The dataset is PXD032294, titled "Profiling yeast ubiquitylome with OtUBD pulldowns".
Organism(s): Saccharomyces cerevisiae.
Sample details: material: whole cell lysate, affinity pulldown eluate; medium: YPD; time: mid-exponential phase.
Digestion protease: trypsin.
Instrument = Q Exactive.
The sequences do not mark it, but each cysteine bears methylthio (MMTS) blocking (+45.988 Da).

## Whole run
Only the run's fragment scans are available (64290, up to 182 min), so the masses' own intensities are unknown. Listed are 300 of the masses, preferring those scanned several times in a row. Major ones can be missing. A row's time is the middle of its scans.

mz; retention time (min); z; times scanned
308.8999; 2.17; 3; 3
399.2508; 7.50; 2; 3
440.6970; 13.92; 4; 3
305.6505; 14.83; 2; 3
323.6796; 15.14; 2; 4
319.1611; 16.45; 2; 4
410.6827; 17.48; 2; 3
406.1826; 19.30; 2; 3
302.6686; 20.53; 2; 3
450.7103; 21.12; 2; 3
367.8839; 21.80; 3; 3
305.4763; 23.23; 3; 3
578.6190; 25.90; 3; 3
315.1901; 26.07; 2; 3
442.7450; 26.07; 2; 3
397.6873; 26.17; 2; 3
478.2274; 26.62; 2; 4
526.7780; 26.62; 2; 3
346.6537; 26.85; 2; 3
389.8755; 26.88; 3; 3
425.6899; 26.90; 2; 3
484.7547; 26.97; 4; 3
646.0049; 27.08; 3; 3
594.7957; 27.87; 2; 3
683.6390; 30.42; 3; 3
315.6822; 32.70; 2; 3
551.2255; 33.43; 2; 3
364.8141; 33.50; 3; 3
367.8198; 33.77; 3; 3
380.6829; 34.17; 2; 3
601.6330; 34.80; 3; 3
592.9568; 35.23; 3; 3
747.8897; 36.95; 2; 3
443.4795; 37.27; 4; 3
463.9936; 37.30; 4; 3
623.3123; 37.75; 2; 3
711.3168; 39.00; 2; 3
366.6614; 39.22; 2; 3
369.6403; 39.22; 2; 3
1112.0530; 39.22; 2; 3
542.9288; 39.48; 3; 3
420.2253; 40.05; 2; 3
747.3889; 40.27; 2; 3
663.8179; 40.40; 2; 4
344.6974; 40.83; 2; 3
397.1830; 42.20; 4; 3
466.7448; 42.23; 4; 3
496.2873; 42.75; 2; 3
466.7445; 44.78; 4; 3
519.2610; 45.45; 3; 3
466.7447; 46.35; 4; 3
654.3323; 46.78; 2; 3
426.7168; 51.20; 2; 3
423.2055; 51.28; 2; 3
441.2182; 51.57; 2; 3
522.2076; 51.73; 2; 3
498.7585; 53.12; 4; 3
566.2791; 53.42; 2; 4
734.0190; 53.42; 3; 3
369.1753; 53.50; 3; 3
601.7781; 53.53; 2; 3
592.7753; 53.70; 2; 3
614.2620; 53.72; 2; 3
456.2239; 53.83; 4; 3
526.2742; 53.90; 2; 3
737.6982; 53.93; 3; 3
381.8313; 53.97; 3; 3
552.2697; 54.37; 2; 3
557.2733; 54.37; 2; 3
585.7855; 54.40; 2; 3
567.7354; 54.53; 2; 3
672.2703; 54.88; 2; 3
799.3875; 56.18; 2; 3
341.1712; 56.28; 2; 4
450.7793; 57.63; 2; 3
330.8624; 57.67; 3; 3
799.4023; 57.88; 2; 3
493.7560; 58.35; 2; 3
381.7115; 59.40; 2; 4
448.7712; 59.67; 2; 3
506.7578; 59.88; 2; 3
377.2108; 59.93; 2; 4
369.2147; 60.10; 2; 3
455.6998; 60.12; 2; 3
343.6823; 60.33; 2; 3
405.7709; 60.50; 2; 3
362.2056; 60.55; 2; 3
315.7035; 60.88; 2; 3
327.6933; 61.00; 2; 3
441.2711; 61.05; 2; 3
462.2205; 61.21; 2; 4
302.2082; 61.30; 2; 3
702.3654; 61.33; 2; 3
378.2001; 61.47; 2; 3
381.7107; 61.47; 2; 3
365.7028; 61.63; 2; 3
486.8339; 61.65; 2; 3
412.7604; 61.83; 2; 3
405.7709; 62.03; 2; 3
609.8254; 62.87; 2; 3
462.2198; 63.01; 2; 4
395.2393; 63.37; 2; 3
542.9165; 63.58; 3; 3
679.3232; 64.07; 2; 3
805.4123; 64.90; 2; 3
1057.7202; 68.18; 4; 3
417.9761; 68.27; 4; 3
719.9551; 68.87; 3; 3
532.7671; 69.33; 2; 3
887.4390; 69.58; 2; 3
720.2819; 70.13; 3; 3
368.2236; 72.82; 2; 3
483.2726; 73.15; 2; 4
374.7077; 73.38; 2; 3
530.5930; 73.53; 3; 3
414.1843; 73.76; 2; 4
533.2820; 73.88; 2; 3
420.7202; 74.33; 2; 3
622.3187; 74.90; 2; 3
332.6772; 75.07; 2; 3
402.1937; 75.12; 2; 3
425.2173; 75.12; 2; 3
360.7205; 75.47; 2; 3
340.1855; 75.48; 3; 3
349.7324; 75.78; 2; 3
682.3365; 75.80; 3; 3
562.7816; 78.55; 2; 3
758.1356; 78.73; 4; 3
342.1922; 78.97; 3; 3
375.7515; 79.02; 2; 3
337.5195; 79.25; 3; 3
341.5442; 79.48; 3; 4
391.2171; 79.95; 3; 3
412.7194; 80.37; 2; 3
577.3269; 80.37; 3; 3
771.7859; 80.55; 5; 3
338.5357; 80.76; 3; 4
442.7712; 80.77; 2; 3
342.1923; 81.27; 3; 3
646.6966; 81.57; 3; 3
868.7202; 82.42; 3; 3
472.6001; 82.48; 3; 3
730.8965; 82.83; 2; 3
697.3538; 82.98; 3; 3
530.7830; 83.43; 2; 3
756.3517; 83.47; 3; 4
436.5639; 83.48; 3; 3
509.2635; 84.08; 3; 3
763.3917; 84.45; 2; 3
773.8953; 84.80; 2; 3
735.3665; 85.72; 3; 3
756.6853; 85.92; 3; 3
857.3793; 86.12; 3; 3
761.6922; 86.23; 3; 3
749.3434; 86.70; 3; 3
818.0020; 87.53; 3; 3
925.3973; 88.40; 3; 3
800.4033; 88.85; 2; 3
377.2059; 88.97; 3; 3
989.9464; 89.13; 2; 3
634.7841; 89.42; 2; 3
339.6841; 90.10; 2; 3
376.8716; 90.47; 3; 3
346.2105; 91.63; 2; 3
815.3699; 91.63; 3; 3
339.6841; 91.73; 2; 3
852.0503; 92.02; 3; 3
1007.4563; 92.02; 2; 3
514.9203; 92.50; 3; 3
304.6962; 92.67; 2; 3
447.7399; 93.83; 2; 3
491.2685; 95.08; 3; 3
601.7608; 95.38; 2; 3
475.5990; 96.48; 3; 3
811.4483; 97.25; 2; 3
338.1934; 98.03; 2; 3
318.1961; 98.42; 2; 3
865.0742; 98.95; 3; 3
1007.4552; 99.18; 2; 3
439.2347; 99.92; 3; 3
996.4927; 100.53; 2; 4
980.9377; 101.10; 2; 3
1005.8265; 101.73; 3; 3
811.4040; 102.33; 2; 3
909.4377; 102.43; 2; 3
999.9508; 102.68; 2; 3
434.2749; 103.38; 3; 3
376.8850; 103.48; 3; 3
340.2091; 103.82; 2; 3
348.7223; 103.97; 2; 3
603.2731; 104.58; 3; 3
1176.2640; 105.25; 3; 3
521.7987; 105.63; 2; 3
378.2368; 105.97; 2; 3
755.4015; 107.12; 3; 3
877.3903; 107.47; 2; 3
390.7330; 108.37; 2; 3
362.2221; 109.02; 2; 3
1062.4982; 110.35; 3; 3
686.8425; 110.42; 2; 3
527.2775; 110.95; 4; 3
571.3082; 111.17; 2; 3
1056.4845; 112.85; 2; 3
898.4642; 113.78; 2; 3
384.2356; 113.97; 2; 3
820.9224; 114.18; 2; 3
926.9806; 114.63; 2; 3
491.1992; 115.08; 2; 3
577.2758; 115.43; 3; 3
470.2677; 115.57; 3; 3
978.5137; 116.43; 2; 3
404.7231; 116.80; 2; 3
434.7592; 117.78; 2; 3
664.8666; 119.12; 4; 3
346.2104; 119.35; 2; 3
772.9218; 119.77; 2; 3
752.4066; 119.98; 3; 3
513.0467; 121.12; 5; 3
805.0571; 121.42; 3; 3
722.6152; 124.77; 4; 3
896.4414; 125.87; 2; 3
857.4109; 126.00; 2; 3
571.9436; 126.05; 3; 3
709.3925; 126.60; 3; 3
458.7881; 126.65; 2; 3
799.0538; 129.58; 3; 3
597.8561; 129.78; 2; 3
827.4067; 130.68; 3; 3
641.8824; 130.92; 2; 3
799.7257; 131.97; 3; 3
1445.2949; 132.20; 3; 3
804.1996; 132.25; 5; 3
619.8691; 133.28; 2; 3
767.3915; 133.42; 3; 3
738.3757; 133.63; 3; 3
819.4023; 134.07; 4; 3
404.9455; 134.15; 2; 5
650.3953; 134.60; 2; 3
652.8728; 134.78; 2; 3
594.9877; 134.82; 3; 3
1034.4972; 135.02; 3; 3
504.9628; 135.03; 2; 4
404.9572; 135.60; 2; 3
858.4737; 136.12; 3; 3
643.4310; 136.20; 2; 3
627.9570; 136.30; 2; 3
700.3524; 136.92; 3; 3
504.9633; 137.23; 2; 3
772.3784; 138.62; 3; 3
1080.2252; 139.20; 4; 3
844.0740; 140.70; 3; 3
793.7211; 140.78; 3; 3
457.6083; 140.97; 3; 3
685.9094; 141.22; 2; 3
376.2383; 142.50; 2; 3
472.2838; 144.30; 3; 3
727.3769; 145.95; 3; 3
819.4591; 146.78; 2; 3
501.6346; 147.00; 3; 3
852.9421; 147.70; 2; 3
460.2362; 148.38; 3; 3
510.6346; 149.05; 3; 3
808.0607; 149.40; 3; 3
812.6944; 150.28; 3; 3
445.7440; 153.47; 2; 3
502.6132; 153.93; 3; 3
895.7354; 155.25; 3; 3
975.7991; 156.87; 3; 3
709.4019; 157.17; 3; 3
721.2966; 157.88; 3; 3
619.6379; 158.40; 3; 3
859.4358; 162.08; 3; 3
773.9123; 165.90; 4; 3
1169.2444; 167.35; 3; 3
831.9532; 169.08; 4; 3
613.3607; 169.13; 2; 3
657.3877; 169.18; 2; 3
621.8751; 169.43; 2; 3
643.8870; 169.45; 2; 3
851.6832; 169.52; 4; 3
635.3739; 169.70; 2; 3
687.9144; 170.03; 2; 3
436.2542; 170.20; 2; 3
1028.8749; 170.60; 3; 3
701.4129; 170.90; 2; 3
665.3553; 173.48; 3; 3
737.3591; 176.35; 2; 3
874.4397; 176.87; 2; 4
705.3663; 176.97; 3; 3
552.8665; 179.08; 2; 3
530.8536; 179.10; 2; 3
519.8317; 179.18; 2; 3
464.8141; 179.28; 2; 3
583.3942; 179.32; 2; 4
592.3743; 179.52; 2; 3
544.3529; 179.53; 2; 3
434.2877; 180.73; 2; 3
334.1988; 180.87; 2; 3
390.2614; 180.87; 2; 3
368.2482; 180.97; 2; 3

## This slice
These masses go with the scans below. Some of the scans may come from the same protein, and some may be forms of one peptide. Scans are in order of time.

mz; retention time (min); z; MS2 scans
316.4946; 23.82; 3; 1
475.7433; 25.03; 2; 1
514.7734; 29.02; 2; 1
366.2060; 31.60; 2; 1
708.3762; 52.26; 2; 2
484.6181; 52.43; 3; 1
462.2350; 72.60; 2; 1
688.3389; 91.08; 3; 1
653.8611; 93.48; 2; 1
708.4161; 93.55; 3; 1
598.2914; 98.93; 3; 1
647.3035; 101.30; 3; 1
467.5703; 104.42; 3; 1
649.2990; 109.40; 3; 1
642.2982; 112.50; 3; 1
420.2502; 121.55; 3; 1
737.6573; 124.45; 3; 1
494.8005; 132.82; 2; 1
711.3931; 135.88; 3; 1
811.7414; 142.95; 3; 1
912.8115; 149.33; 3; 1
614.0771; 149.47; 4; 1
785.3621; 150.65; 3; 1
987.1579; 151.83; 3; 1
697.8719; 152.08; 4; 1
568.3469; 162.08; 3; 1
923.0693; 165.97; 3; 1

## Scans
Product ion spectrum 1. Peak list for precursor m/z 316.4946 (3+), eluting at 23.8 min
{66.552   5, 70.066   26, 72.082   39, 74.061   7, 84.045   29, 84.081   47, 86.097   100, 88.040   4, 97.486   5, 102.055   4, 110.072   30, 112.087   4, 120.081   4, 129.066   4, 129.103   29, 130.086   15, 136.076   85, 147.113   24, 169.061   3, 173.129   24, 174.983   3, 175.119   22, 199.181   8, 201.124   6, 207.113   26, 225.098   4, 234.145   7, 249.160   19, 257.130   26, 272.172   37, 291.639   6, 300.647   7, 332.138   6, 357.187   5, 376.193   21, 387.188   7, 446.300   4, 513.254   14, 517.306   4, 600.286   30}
Annotated peaks: 86.097 immonium L/I | 136.076 immonium Y | 600.286 y5 | 110.072 immonium H | 257.130 y4^2+ | 207.113 a2 | 173.129 internal-LS-CO | 175.119 y1 | 376.193 y3 | 513.254 y4 | 300.647 y5^2+ | 387.188 b7^2+ | 291.639 y5-H2O^2+ | 201.124 internal-LS | 357.187 y6^2+ | 225.098 internal-SH | 112.087 immonium R-NH3
Best candidate: AYLSHSNR, probability 99%
Source protein: Cop9 signalosome complex subunit 12 (CSN12, P47130)

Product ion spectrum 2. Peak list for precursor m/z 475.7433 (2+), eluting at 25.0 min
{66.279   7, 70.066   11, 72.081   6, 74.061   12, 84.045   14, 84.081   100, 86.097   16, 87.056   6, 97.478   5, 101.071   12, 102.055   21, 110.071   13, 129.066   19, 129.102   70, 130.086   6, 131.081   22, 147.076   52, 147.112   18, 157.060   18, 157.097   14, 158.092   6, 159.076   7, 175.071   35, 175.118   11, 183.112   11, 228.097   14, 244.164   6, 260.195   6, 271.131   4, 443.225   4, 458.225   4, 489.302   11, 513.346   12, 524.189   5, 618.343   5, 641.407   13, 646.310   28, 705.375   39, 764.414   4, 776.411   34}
Annotated peaks: 84.081 immonium K-NH3 | 129.102 y1-H2O | 147.076 a2 | 705.375 y6 | 175.071 b2 | 776.411 y7 | 102.055 immonium E | 157.060 b2-H2O | 147.112 y1 | 86.097 immonium L/I | 228.097 b3-H2O | 84.045 immonium E-H2O | 74.061 immonium T | 101.071 immonium Q | 489.302 y4 | 130.086 y1-NH3 | 260.195 y2 | 618.343 y5
Best candidate: SSASEQTLK, probability 99%
Source protein: Citrate synthase, mitochondrial (CIT1, P00890)

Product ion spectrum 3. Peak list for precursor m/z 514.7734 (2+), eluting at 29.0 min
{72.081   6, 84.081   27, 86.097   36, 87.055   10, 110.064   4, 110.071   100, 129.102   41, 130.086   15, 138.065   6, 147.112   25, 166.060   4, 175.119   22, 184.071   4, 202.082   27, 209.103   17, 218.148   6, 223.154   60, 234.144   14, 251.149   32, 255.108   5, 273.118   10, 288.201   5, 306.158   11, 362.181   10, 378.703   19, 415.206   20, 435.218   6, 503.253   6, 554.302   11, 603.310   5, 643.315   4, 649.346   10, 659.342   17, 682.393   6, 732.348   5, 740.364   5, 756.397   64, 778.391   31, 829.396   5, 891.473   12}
Annotated peaks: 110.071 immonium H | 223.154 a2 | 129.102 y1-H2O | 86.097 immonium L/I | 251.149 b2 | 778.391 y7 | 84.081 immonium K-NH3 | 147.112 y1 | 130.086 y1-NH3 | 234.144 y2 | 891.473 y8 | 362.181 b3-H2O | 649.346 y6 | 87.055 immonium N | 435.218 y4
Best candidate: HIETLSNSK, probability 99%
Source protein: MAP kinase kinase PBS2 (PBS2, P08018)
Apparently also in the isolation window: NSAPGVAQER (2+, m/z 514.76): 175.119 y1 | 202.082 b2 | 273.118 b3 | 503.253 y4 | 659.342 y6 | 756.397 y7

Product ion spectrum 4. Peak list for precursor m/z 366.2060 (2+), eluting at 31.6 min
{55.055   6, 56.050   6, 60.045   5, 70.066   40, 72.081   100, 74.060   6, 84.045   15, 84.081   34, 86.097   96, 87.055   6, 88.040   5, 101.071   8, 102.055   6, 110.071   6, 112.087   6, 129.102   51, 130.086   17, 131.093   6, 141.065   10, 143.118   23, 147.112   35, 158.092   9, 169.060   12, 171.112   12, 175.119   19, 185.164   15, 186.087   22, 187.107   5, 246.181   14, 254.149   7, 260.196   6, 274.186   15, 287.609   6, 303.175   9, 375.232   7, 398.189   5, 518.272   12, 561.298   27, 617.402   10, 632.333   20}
Annotated peaks: 72.081 immonium V | 86.097 immonium L/I | 561.298 y5 | 143.118 a2 | 632.333 y6 | 175.119 y1 | 84.045 immonium E-H2O | 171.112 b2 | 158.092 y1-NH3 | 375.232 y3 | 102.055 immonium E | 112.087 immonium R-NH3 | 60.045 immonium S
Best candidate: VAGESLR, probability 90%
Source protein: Glucan endo-1,3-beta-D-glucosidase 2 (ACF2, Q12168)

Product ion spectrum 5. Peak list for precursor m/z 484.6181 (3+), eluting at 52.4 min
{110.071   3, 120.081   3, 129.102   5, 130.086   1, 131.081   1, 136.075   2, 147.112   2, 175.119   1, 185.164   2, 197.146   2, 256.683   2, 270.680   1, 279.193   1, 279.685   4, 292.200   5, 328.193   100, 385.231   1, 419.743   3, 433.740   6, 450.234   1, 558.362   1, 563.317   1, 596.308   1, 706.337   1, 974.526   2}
Annotated peaks: 129.102 y1-H2O | 110.071 immonium H | 147.112 y1 | 974.526 y9 | 185.164 a2 | 450.234 y4 | 130.086 y1-NH3 | 563.317 y5
Best candidate: VLHKPTNVIMATK, probability 90%
Source protein: MAP kinase kinase PBS2 (PBS2, P08018)

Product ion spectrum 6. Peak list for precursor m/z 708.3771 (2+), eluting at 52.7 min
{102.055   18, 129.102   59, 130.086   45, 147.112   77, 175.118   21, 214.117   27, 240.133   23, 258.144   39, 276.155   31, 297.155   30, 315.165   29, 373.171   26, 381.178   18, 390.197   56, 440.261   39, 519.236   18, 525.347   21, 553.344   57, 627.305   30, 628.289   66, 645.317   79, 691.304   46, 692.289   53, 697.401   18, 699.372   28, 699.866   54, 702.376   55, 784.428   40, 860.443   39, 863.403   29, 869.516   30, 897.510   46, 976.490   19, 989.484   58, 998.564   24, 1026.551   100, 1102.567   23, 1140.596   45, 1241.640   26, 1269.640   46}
Annotated peaks: 1026.551 b10 | 147.112 y1 | 129.102 y1-H2O | 553.344 b5 | 390.197 y3 | 699.866 prec-NH3^2+ | 1269.640 b12 | 897.510 b9 | 130.086 y1-NH3 | 1140.596 b11 | 784.428 b8 | 258.144 y2-H2O | 440.261 b4 | 276.155 y2 | 869.516 a9 | 863.403 y8 | 699.372 prec-H2O^2+ | 373.171 y3-NH3 | 1241.640 y12-H2O | 998.564 a10 | 525.347 a5 | 976.490 y9 | 519.236 y4 | 697.401 b7 | 102.055 immonium E
Best candidate: RSPVIGSSLENEK, probability 99%
Source protein: Purine-cytosine permease FCY2 (FCY2, P17064)

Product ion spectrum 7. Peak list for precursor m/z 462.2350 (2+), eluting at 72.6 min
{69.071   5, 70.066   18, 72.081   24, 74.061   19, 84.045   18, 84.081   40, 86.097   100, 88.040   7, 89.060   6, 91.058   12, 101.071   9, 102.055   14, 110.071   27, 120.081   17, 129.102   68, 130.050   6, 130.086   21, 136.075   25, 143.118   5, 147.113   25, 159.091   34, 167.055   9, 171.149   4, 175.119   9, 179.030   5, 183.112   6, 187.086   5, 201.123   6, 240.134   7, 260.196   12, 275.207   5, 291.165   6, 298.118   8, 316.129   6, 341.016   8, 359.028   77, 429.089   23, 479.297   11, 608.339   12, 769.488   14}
Annotated peaks: 129.102 y1-H2O | 84.081 immonium K-NH3 | 159.091 immonium W | 147.113 y1 | 130.086 y1-NH3 | 84.045 immonium E-H2O | 120.081 immonium F | 102.055 a1 | 608.339 y5 | 479.297 y4 | 298.118 b2-H2O | 130.050 b1 | 316.129 b2 | 275.207 y2
Best candidate: (+42.01)-SWEGFKK, probability 99%
Source protein: Reduced viability upon starvation protein 161 (RVS161, P25343)

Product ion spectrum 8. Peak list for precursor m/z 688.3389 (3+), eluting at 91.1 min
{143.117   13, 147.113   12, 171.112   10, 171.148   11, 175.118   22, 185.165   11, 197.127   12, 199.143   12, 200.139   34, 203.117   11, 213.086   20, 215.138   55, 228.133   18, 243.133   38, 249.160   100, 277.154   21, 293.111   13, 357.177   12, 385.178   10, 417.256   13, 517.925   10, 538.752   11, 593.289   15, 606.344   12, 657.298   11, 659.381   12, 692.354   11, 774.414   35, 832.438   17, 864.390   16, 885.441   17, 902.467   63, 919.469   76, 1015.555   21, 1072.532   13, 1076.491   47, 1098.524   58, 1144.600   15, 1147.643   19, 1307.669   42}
Annotated peaks: 902.467 y6 | 215.138 a2 | 1307.669 y9 | 243.133 b2 | 774.414 y5 | 175.118 y1 | 1015.555 y7 | 885.441 y6-NH3 | 1144.600 y8 | 417.256 y2 | 659.381 y4 | 357.177 internal-IQD
Best candidate: LEEGNNVYEIQDLEK(+114.04)R, probability 90%
Source protein: Purine-cytosine permease FCY2 (FCY2, P17064)

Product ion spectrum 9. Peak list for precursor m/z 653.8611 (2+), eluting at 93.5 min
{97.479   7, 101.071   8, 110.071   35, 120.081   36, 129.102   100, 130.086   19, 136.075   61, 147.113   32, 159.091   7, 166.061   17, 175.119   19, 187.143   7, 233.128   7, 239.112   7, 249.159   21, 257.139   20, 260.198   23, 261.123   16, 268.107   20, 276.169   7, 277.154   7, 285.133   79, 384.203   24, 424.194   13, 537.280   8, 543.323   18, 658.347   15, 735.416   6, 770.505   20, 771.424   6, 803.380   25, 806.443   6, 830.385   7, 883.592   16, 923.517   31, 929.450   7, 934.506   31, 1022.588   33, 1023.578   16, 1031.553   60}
Annotated peaks: 129.102 y1-H2O | 285.133 b2 | 136.075 immonium Y | 120.081 immonium F | 110.071 immonium H | 1022.588 y9 | 147.113 y1 | 923.517 y8 | 384.203 b3 | 260.198 y2 | 249.159 internal-YL-CO | 257.139 a2 | 130.086 y1-NH3 | 101.071 immonium Q | 277.154 internal-YL
Best candidate: FHVGQTLTYLK, probability 90%
Source protein: Dol-P-Glc:Glc(2)Man(9)GlcNAc(2)-PP-Dol alpha-1,2-glucosyltransferase (DIE2, P50076)

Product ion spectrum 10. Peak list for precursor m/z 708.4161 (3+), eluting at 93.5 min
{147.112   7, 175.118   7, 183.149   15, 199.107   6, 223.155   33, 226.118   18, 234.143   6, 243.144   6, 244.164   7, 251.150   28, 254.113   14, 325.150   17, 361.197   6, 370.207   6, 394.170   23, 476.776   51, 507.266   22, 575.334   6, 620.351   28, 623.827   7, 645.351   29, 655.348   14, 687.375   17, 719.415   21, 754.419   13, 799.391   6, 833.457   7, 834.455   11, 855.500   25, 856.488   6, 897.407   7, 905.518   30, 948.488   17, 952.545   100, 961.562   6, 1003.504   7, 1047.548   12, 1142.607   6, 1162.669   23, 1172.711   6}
Annotated peaks: 952.545 y10 | 476.776 y10^2+ | 223.155 a2 | 645.351 y7 | 620.351 b5 | 251.150 b2 | 855.500 y9 | 1162.669 y12 | 507.266 b4 | 719.415 b6 | 147.112 y1 | 833.457 b7 | 961.562 b8 | 243.144 internal-NK | 234.143 y2 | 370.207 internal-IQQ | 361.197 b3-H2O
Best candidate: HIQQIVNKPLPPLPVAGSSK, probability 99%
Source protein: MAP kinase kinase PBS2 (PBS2, P08018)

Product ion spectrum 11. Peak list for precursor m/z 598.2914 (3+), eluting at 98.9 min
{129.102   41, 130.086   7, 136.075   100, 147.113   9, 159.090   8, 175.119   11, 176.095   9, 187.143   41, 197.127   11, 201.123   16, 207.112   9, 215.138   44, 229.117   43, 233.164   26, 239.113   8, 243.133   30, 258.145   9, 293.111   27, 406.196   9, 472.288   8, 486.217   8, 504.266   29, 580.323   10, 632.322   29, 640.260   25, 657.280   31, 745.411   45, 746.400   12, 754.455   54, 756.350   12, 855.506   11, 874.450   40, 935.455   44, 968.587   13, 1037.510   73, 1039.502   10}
Against scan 8, the neutral mass is about 270.14 Da lighter. The peaks in common include scan 8's b2. Moved by the same mass: scan 8's y2 to 147.113 (y1 here), y5 to 504.266 (y4 here), y6 to 632.322 (y5 here), y7 to 745.411 (y6 here), y8 to 874.450 (y7 here).
Annotated peaks: 136.075 immonium Y | 1037.510 y8 | 745.411 y6 | 215.138 a2 | 229.117 internal-DL | 129.102 y1-H2O | 874.450 y7 | 657.280 b6 | 243.133 b2 | 632.322 y5 | 504.266 y4 | 293.111 internal-YE | 640.260 b6-NH3 | 201.123 internal-DL-CO | 756.350 b7 | 147.113 y1 | 258.145 y2-H2O | 406.196 internal-YEI | 486.217 internal-EIQD | 130.086 y1-NH3
Best candidate: LEEGNNVYEIQDLEK, probability 99%
Source protein: Purine-cytosine permease FCY2 (FCY2, P17064)

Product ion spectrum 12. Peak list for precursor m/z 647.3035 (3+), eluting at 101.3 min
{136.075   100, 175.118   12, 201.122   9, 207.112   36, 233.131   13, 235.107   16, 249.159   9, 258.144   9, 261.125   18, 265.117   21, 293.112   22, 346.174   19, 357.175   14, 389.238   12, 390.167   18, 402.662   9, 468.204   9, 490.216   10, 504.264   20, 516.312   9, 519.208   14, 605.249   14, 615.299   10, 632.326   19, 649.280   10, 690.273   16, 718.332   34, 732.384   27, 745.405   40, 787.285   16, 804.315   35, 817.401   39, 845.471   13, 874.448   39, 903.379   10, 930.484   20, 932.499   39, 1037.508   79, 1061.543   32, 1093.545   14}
Relative to scan 11, the neutral mass is about 147.04 Da heavier. Shared peaks include scan 11's y4, y5, y6, y7 and y8. Moved by the same mass: scan 11's b2 to 390.167 (b3 here), b6 to 804.315 (b7 here), b7 to 903.379 (b8 here).
Annotated peaks: 136.075 immonium Y | 1037.508 y8 | 745.405 y6 | 874.448 y7 | 804.315 b7 | 293.112 internal-YE | 265.117 internal-YE-CO | 504.264 y4 | 632.326 y5 | 261.125 b2 | 390.167 b3 | 690.273 b6 | 787.285 b7-NH3 | 357.175 internal-IQD | 519.208 b4 | 233.131 a2 | 389.238 y3 | 903.379 b8 | 615.299 y5-NH3 | 258.144 y2-H2O
Best candidate: M(+15.99)LEEGNNVYEIQDLEK, probability 99%
Source protein: Purine-cytosine permease FCY2 (FCY2, P17064)

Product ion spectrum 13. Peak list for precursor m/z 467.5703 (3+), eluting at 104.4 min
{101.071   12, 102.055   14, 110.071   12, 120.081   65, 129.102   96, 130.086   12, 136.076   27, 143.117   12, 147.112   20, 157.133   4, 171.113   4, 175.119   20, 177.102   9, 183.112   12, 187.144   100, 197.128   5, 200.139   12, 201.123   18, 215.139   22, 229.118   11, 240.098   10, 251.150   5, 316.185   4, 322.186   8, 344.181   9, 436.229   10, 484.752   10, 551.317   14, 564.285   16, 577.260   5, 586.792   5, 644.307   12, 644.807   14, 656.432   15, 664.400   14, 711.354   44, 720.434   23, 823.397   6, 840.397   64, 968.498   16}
Annotated peaks: 120.081 immonium F | 840.397 y6 | 711.354 y5 | 175.119 y1 | 201.123 a2 | 968.498 y7 | 564.285 y4 | 102.055 immonium E | 644.807 y10^2+ 13C | 644.307 y10^2+ | 101.071 immonium Q | 229.118 b2 | 436.229 y3 | 484.752 y7^2+ | 322.186 y2 | 586.792 y9^2+
Best candidate: IDGFKEFQNFR, probability 99%
Source protein: THO complex subunit HPR1 (HPR1, P17629)

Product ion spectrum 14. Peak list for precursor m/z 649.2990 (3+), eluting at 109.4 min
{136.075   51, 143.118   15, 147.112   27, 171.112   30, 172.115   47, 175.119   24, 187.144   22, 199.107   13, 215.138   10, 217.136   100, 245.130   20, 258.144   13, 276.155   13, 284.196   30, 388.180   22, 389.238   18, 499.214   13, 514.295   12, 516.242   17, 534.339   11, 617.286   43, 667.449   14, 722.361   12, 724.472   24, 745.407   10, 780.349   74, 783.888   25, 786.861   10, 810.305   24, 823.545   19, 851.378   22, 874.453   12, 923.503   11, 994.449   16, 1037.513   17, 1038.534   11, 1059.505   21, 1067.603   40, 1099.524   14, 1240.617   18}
Relative to scan 12, this peptide measures about 5.99 Da heavier. Recurring here: that scan's y3, y6, y7 and y8. Shifted by that mass: scan 12's b7 to 810.305.
Annotated peaks: 217.136 a2 | 136.075 immonium Y | 147.112 y1 | 810.305 b7 | 851.378 y14^2+ | 245.130 b2 | 389.238 y3 | 1037.513 y8 | 276.155 y2 | 258.144 y2-H2O | 874.453 y7 | 786.861 y13^2+ | 745.407 y6
Best candidate: MLEEGNNVYEIQDLEK with a sodium ion in place of a proton (+21.982 Da) (unlocalised), probability 90%
Source protein: Purine-cytosine permease FCY2 (FCY2, P17064)

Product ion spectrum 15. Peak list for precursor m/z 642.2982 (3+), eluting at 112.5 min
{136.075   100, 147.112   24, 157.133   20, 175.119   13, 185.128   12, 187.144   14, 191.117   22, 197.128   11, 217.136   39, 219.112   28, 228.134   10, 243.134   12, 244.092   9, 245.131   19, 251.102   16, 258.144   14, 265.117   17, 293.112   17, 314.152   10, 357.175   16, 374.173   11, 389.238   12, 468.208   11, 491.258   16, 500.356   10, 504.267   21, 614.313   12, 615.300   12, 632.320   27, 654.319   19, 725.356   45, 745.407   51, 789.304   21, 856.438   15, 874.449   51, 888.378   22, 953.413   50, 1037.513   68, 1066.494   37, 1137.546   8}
Against scan 12, this peptide measures about 15.02 Da lighter. Recurring here: scan 12's y3, y4, y5, y6, y7 and y8. Shifted by that mass: scan 12's b7 to 789.304, b8 to 888.378.
Annotated peaks: 136.075 immonium Y | 1037.513 y8 | 745.407 y6 | 874.449 y7 | 217.136 a2 | 632.320 y5 | 147.112 y1 | 888.378 b8 | 504.267 y4 | 789.304 b7 | 245.131 b2 | 293.112 internal-YE | 265.117 internal-YE-CO | 357.175 internal-IQD | 856.438 y7-H2O | 258.144 y2-H2O | 615.300 y5-NH3 | 389.238 y3 | 243.134 internal-LE | 614.313 y5-H2O | 374.173 b3 | 244.092 internal-QD
Best candidate: MLEEGNN(+0.98)VYEIQDLEK, probability 55% / MLEEGN(+0.98)NVYEIQDLEK, probability 40%
The fragments leave the site open.
Source protein: Purine-cytosine permease FCY2 (FCY2, P17064)

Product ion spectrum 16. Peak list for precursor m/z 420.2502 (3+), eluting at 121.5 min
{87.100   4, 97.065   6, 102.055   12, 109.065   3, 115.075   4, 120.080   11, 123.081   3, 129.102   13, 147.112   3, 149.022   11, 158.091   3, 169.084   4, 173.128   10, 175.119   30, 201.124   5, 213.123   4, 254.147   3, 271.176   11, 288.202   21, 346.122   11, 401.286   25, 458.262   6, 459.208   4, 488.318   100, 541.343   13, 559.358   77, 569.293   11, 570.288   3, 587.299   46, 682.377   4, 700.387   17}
Annotated peaks: 488.318 y4 | 559.358 y5 | 587.299 b5 | 175.119 y1 | 401.286 y3 | 288.202 y2 | 700.387 b6 | 541.343 y5-H2O | 102.055 immonium E | 346.122 internal-SEE | 271.176 y2-NH3 | 569.293 b5-H2O | 173.128 internal-LS-CO | 458.262 b4 | 201.124 internal-LS | 459.208 internal-LSEE | 682.377 b6-H2O | 158.091 y1-NH3
Best candidate: KLSEEIASLLR, probability 99%
Source protein: Putative cyclin-dependent kinase inhibitor SPL2 (SPL2, P38839)

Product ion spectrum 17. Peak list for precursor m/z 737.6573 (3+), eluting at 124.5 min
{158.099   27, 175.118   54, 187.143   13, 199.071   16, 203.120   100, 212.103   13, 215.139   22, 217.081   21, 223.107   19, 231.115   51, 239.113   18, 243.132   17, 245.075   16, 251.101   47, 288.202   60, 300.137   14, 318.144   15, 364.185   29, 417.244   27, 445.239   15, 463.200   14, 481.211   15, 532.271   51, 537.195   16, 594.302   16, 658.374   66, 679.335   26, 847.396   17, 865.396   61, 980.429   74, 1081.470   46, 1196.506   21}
Annotated peaks: 203.120 a2 | 980.429 y8 | 865.396 y7 | 288.202 y2 | 175.118 y1 | 532.271 y4 | 231.115 b2 | 251.101 internal-SY | 1081.470 y9 | 364.185 internal-SYI | 417.244 y3 | 679.335 y5 | 215.139 internal-EL-CO | 217.081 internal-DT | 1196.506 y10 | 223.107 internal-SY-CO | 847.396 y7-H2O | 243.132 internal-EL | 594.302 b5 | 199.071 internal-DT-H2O | 245.075 internal-DE | 481.211 b4 | 318.144 b3 | 300.137 b3-H2O | 463.200 b4-H2O
Best candidate: MVSYISGNYDTDEGFDELR, probability 99%
Source protein: Glucose-6-phosphate 1-dehydrogenase (ZWF1, P11412)

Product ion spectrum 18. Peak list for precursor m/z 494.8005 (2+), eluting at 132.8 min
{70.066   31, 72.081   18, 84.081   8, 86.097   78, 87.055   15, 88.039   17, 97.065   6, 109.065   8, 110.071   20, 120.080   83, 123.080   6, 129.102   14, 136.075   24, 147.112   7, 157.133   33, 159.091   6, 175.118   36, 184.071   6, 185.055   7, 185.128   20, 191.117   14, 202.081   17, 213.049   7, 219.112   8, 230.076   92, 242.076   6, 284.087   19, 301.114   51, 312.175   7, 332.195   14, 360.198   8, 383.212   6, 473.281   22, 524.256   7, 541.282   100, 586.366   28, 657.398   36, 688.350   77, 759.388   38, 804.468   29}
Annotated peaks: 120.080 immonium F | 86.097 immonium L/I | 657.398 y6 | 175.118 y1 | 157.133 a2 | 804.468 y7 | 586.366 y5 | 473.281 y4 | 185.128 b2 | 87.055 immonium N | 332.195 b3 | 360.198 y3
Best candidate: ALFALLNAR, probability 99%
Source protein: Citrate synthase, mitochondrial (CIT1, P00890)

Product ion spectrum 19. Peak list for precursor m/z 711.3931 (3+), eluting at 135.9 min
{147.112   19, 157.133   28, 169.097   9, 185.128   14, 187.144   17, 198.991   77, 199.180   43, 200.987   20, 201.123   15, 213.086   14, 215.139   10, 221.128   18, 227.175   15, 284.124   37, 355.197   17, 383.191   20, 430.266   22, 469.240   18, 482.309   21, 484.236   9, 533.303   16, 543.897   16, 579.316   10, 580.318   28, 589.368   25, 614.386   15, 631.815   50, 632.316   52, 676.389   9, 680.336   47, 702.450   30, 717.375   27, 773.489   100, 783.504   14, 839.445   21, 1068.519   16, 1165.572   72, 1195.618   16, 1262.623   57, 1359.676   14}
Annotated peaks: 773.489 b7 | 1165.572 y10 | 1262.623 y11 | 632.316 y11^2+ 13C | 631.815 y11^2+ | 680.336 y12^2+ | 702.450 b6 | 157.133 internal-IA-CO | 589.368 b5 | 839.445 y7 | 147.112 y1 | 187.144 internal-IT-CO | 1068.519 y9 | 201.123 internal-TV | 1359.676 y12 | 185.128 internal-IA | 215.139 internal-IT | 676.389 y6 | 169.097 internal-AP
Best candidate: KITVFIAPPPNDYLESSLK, probability 99%
Source protein: Mitochondrial import inner membrane translocase subunit TIM54 (TIM54, P47045)

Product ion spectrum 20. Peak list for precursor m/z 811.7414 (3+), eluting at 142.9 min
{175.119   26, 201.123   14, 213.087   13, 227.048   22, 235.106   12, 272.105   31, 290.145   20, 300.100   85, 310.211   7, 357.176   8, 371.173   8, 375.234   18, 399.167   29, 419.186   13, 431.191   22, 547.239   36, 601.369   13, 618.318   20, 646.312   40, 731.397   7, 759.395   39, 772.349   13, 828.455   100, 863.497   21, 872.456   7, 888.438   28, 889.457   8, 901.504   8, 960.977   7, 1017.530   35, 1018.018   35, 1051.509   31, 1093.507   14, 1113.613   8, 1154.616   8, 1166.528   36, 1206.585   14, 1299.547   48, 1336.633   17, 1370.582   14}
Annotated peaks: 646.312 y5 | 759.395 y6 | 1166.528 y9 | 547.239 y4 | 1051.509 y8 | 888.438 y7 | 175.119 y1 | 863.497 b7 | 290.145 y2 | 1336.633 y11 | 419.186 y3 | 1154.616 b10 | 357.176 internal-VQE | 310.211 internal-PVL
Best candidate: YVKPVLYYAGLDYELVQEDR, probability 90%
Source protein: Mitochondrial import inner membrane translocase subunit TIM54 (TIM54, P47045)

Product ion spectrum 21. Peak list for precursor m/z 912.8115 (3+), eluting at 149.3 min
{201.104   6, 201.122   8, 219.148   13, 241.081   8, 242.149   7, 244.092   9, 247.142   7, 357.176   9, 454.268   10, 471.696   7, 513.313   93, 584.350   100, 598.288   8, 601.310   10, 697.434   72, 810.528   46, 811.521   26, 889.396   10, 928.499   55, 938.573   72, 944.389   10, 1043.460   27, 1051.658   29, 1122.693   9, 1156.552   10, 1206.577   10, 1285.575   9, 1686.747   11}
Annotated peaks: 584.350 y6 | 513.313 y5 | 697.434 y7 | 938.573 y9 | 810.528 y8 | 1051.658 y10 | 1043.460 b10 | 1156.552 b11 | 944.389 b9 | 1122.693 y11 | 242.149 internal-IQ
Best candidate: KNTGEANNDVLEEEAAIQLIAPGIAR, probability 90%
Source protein: Dol-P-Glc:Glc(2)Man(9)GlcNAc(2)-PP-Dol alpha-1,2-glucosyltransferase (DIE2, P50076)

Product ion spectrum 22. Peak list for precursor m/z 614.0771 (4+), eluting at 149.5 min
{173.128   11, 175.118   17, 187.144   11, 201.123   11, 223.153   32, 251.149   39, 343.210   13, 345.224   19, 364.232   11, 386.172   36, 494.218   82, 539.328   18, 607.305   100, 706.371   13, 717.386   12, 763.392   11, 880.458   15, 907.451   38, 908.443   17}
Annotated peaks: 607.305 y5 | 494.218 y4 | 251.149 b2 | 907.451 y9 | 223.153 a2 | 345.224 y3 | 175.118 y1 | 706.371 y6 | 717.386 b13^2+ | 173.128 internal-IS-CO | 364.232 b3 | 763.392 y7 | 201.123 internal-IS
Best candidate: HIISEDALTKDPILSGGVICLGR, probability 90%
Source protein: Mitochondrial import inner membrane translocase subunit TIM54 (TIM54, P47045)

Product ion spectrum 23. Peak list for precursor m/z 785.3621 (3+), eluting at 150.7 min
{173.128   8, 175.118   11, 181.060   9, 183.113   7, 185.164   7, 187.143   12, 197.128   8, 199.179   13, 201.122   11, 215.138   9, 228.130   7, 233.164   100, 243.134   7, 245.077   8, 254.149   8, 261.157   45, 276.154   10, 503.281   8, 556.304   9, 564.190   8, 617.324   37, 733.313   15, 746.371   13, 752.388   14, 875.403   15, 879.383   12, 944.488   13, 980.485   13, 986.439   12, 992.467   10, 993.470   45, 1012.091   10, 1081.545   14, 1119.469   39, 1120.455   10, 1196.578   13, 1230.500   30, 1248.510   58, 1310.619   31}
Annotated peaks: 233.164 a2 | 1248.510 y10 | 261.157 b2 | 993.470 b9 | 1119.469 y9 | 617.324 y5 | 1230.500 y10-H2O | 875.403 y7 | 746.371 y6 | 986.439 y8-H2O | 276.154 y2 | 215.138 internal-IE-CO | 503.281 y4 | 245.077 internal-ED | 243.134 internal-IE
Best candidate: FIIDSMTNAIEDEEENNLEK, probability 90%
Source protein: THO complex subunit HPR1 (HPR1, P17629)

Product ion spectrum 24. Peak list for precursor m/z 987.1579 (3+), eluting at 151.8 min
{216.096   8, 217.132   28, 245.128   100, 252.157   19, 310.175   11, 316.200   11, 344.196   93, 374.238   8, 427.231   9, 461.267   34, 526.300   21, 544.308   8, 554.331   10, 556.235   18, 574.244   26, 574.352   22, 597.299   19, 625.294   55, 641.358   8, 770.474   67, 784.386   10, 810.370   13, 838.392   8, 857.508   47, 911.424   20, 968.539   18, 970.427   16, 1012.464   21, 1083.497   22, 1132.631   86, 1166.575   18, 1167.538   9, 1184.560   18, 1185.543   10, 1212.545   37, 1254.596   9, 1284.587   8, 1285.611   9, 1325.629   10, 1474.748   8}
Annotated peaks: 1132.631 y10 | 770.474 y7 | 857.508 y8 | 461.267 y4 | 574.244 b6 | 574.352 y5 | 556.235 b6-H2O | 968.539 y9-NH3 | 784.386 b8 | 1185.543 b12 | 1167.538 b12-H2O | 838.392 b9-NH3 | 1284.587 b13 | 374.238 y3
Best candidate: TPSSSNPLADSQVNSDNIFQSPVLSNLK, probability 90%
Source protein: Glucan endo-1,3-beta-D-glucosidase 2 (ACF2, Q12168)

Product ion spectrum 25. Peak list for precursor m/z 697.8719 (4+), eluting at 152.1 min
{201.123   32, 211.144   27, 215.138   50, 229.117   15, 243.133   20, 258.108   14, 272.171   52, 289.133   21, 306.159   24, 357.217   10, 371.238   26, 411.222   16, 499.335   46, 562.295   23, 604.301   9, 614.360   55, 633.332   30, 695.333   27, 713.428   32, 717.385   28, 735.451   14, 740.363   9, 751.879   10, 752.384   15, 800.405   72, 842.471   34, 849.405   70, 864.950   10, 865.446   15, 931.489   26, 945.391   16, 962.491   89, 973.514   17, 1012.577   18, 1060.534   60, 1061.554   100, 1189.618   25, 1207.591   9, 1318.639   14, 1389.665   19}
Annotated peaks: 1061.554 b10 | 962.491 b9 | 800.405 y14^2+ | 849.405 b8 | 1060.534 y9 | 614.360 y5 | 272.171 y2 | 499.335 y4 | 842.471 y7 | 201.123 internal-LS | 713.428 y6 | 633.332 b6 | 211.144 internal-PL | 695.333 y12^2+ | 371.238 y3 | 562.295 b5 | 1389.665 y12 | 973.514 y8 | 411.222 internal-PLAE | 865.446 b16^2+ 13C | 229.117 internal-DL | 752.384 y13^2+ 13C | 1318.639 y11 | 357.217 y6^2+ | 864.950 b16^2+ | 751.879 y13^2+
Best candidate: (-17.03)-QILSHATDLVKPLAEESMEVDKVPR, probability 99%
Source protein: Mitochondrial import inner membrane translocase subunit TIM54 (TIM54, P47045)

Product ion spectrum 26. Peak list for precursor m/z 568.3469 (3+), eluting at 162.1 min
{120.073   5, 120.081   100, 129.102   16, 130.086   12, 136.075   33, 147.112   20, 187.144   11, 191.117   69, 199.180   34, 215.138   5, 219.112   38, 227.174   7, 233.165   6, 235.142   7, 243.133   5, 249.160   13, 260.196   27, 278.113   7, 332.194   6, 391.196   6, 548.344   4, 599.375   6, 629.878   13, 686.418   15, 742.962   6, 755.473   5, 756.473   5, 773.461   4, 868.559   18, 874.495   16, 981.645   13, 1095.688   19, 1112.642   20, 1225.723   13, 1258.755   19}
Annotated peaks: 120.081 immonium F | 191.117 a2 | 219.112 b2 | 199.180 internal-II-CO | 136.075 immonium Y | 260.196 y2 | 147.112 y1 | 1095.688 y9 | 1258.755 y10 | 868.559 y7 | 129.102 y1-H2O | 686.418 y11^2+ | 981.645 y8 | 629.878 y10^2+ | 130.086 y1-NH3 | 227.174 internal-II | 278.113 internal-YN | 599.375 y5 | 391.196 internal-IYN | 332.194 b3 | 742.962 y12^2+ | 243.133 internal-LE | 215.138 internal-LE-CO | 755.473 y6 | 548.344 y9^2+
Best candidate: AFIIYNILRPLELK, probability 99%
Source protein: Purine-cytosine permease FCY2 (FCY2, P17064)

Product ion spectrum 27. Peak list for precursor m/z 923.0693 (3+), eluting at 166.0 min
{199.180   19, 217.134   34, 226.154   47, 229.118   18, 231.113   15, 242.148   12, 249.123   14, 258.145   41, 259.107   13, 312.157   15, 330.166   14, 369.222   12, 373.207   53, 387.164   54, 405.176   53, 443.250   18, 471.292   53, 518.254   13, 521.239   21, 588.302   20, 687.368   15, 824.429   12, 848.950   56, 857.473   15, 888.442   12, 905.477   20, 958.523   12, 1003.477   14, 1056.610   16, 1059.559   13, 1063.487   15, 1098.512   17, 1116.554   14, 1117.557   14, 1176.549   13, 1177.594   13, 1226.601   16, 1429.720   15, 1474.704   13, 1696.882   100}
Annotated peaks: no ion series assigned
Best candidate: not identified

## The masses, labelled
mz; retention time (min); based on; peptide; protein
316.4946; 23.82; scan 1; AYLSHSNR; CSN12
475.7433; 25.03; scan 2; SSASEQTLK; CIT1
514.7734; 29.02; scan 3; HIETLSNSK; PBS2
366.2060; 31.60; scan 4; VAGESLR; ACF2
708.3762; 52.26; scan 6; RSPVIGSSLENEK; FCY2
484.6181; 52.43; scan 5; VLHKPTNVIMATK; PBS2
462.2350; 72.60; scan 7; (+42.01)-SWEGFKK; RVS161
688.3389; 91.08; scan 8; LEEGNNVYEIQDLEK(+114.04)R; FCY2
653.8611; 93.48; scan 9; FHVGQTLTYLK; DIE2
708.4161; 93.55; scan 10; HIQQIVNKPLPPLPVAGSSK; PBS2
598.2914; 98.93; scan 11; LEEGNNVYEIQDLEK; FCY2
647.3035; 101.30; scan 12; M(+15.99)LEEGNNVYEIQDLEK; FCY2
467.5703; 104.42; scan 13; IDGFKEFQNFR; HPR1
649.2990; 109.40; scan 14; MLEEGNNVYEIQDLEK + a sodium ion in place of a proton (+21.982 Da) (site open); FCY2
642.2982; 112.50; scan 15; MLEEGNN(+0.98)VYEIQDLEK (site uncertain); FCY2
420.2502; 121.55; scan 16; KLSEEIASLLR; SPL2
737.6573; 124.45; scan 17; MVSYISGNYDTDEGFDELR; ZWF1
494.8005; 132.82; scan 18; ALFALLNAR; CIT1
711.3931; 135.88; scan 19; KITVFIAPPPNDYLESSLK; TIM54
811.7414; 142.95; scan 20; YVKPVLYYAGLDYELVQEDR; TIM54
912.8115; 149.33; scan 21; KNTGEANNDVLEEEAAIQLIAPGIAR; DIE2
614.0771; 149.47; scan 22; HIISEDALTKDPILSGGVICLGR; TIM54
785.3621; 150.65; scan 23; FIIDSMTNAIEDEEENNLEK; HPR1
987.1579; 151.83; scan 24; TPSSSNPLADSQVNSDNIFQSPVLSNLK; ACF2
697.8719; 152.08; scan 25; (-17.03)-QILSHATDLVKPLAEESMEVDKVPR; TIM54
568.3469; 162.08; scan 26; AFIIYNILRPLELK; FCY2
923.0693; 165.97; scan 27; unknown; -

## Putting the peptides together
- Scans 2 and 18: 2 peptides of Citrate synthase, mitochondrial (CIT1, P00890). These scans cover residues 27-35 and 38-46 of its 479 residues.
- Scans 3, 5 and 10: 3 peptides of MAP kinase kinase PBS2 (PBS2, P08018). These scans cover residues 86-105, 254-262 and 377-389 of its 668 residues.
- Scans 4 and 24: 2 peptides of Glucan endo-1,3-beta-D-glucosidase 2 (ACF2, Q12168). These scans cover residues 51-85 of its 779 residues.
- Scans 6, 8, 11, 12, 14, 15 and 26: 5 peptides of Purine-cytosine permease FCY2 (FCY2, P17064). These scans cover residues 1-29 and 516-529 of its 533 residues.
- Scans 9 and 21: 2 peptides of Dol-P-Glc:Glc(2)Man(9)GlcNAc(2)-PP-Dol alpha-1,2-glucosyltransferase (DIE2, P50076). These scans cover residues 5-30 and 75-85 of its 525 residues.
- Scans 13 and 23: 2 peptides of THO complex subunit HPR1 (HPR1, P17629). These scans cover residues 72-91 and 490-500 of its 752 residues.
- Scans 19, 20, 22 and 25: 4 peptides of Mitochondrial import inner membrane translocase subunit TIM54 (TIM54, P47045). These scans cover residues 61-104, 109-128 and 223-245 of its 478 residues.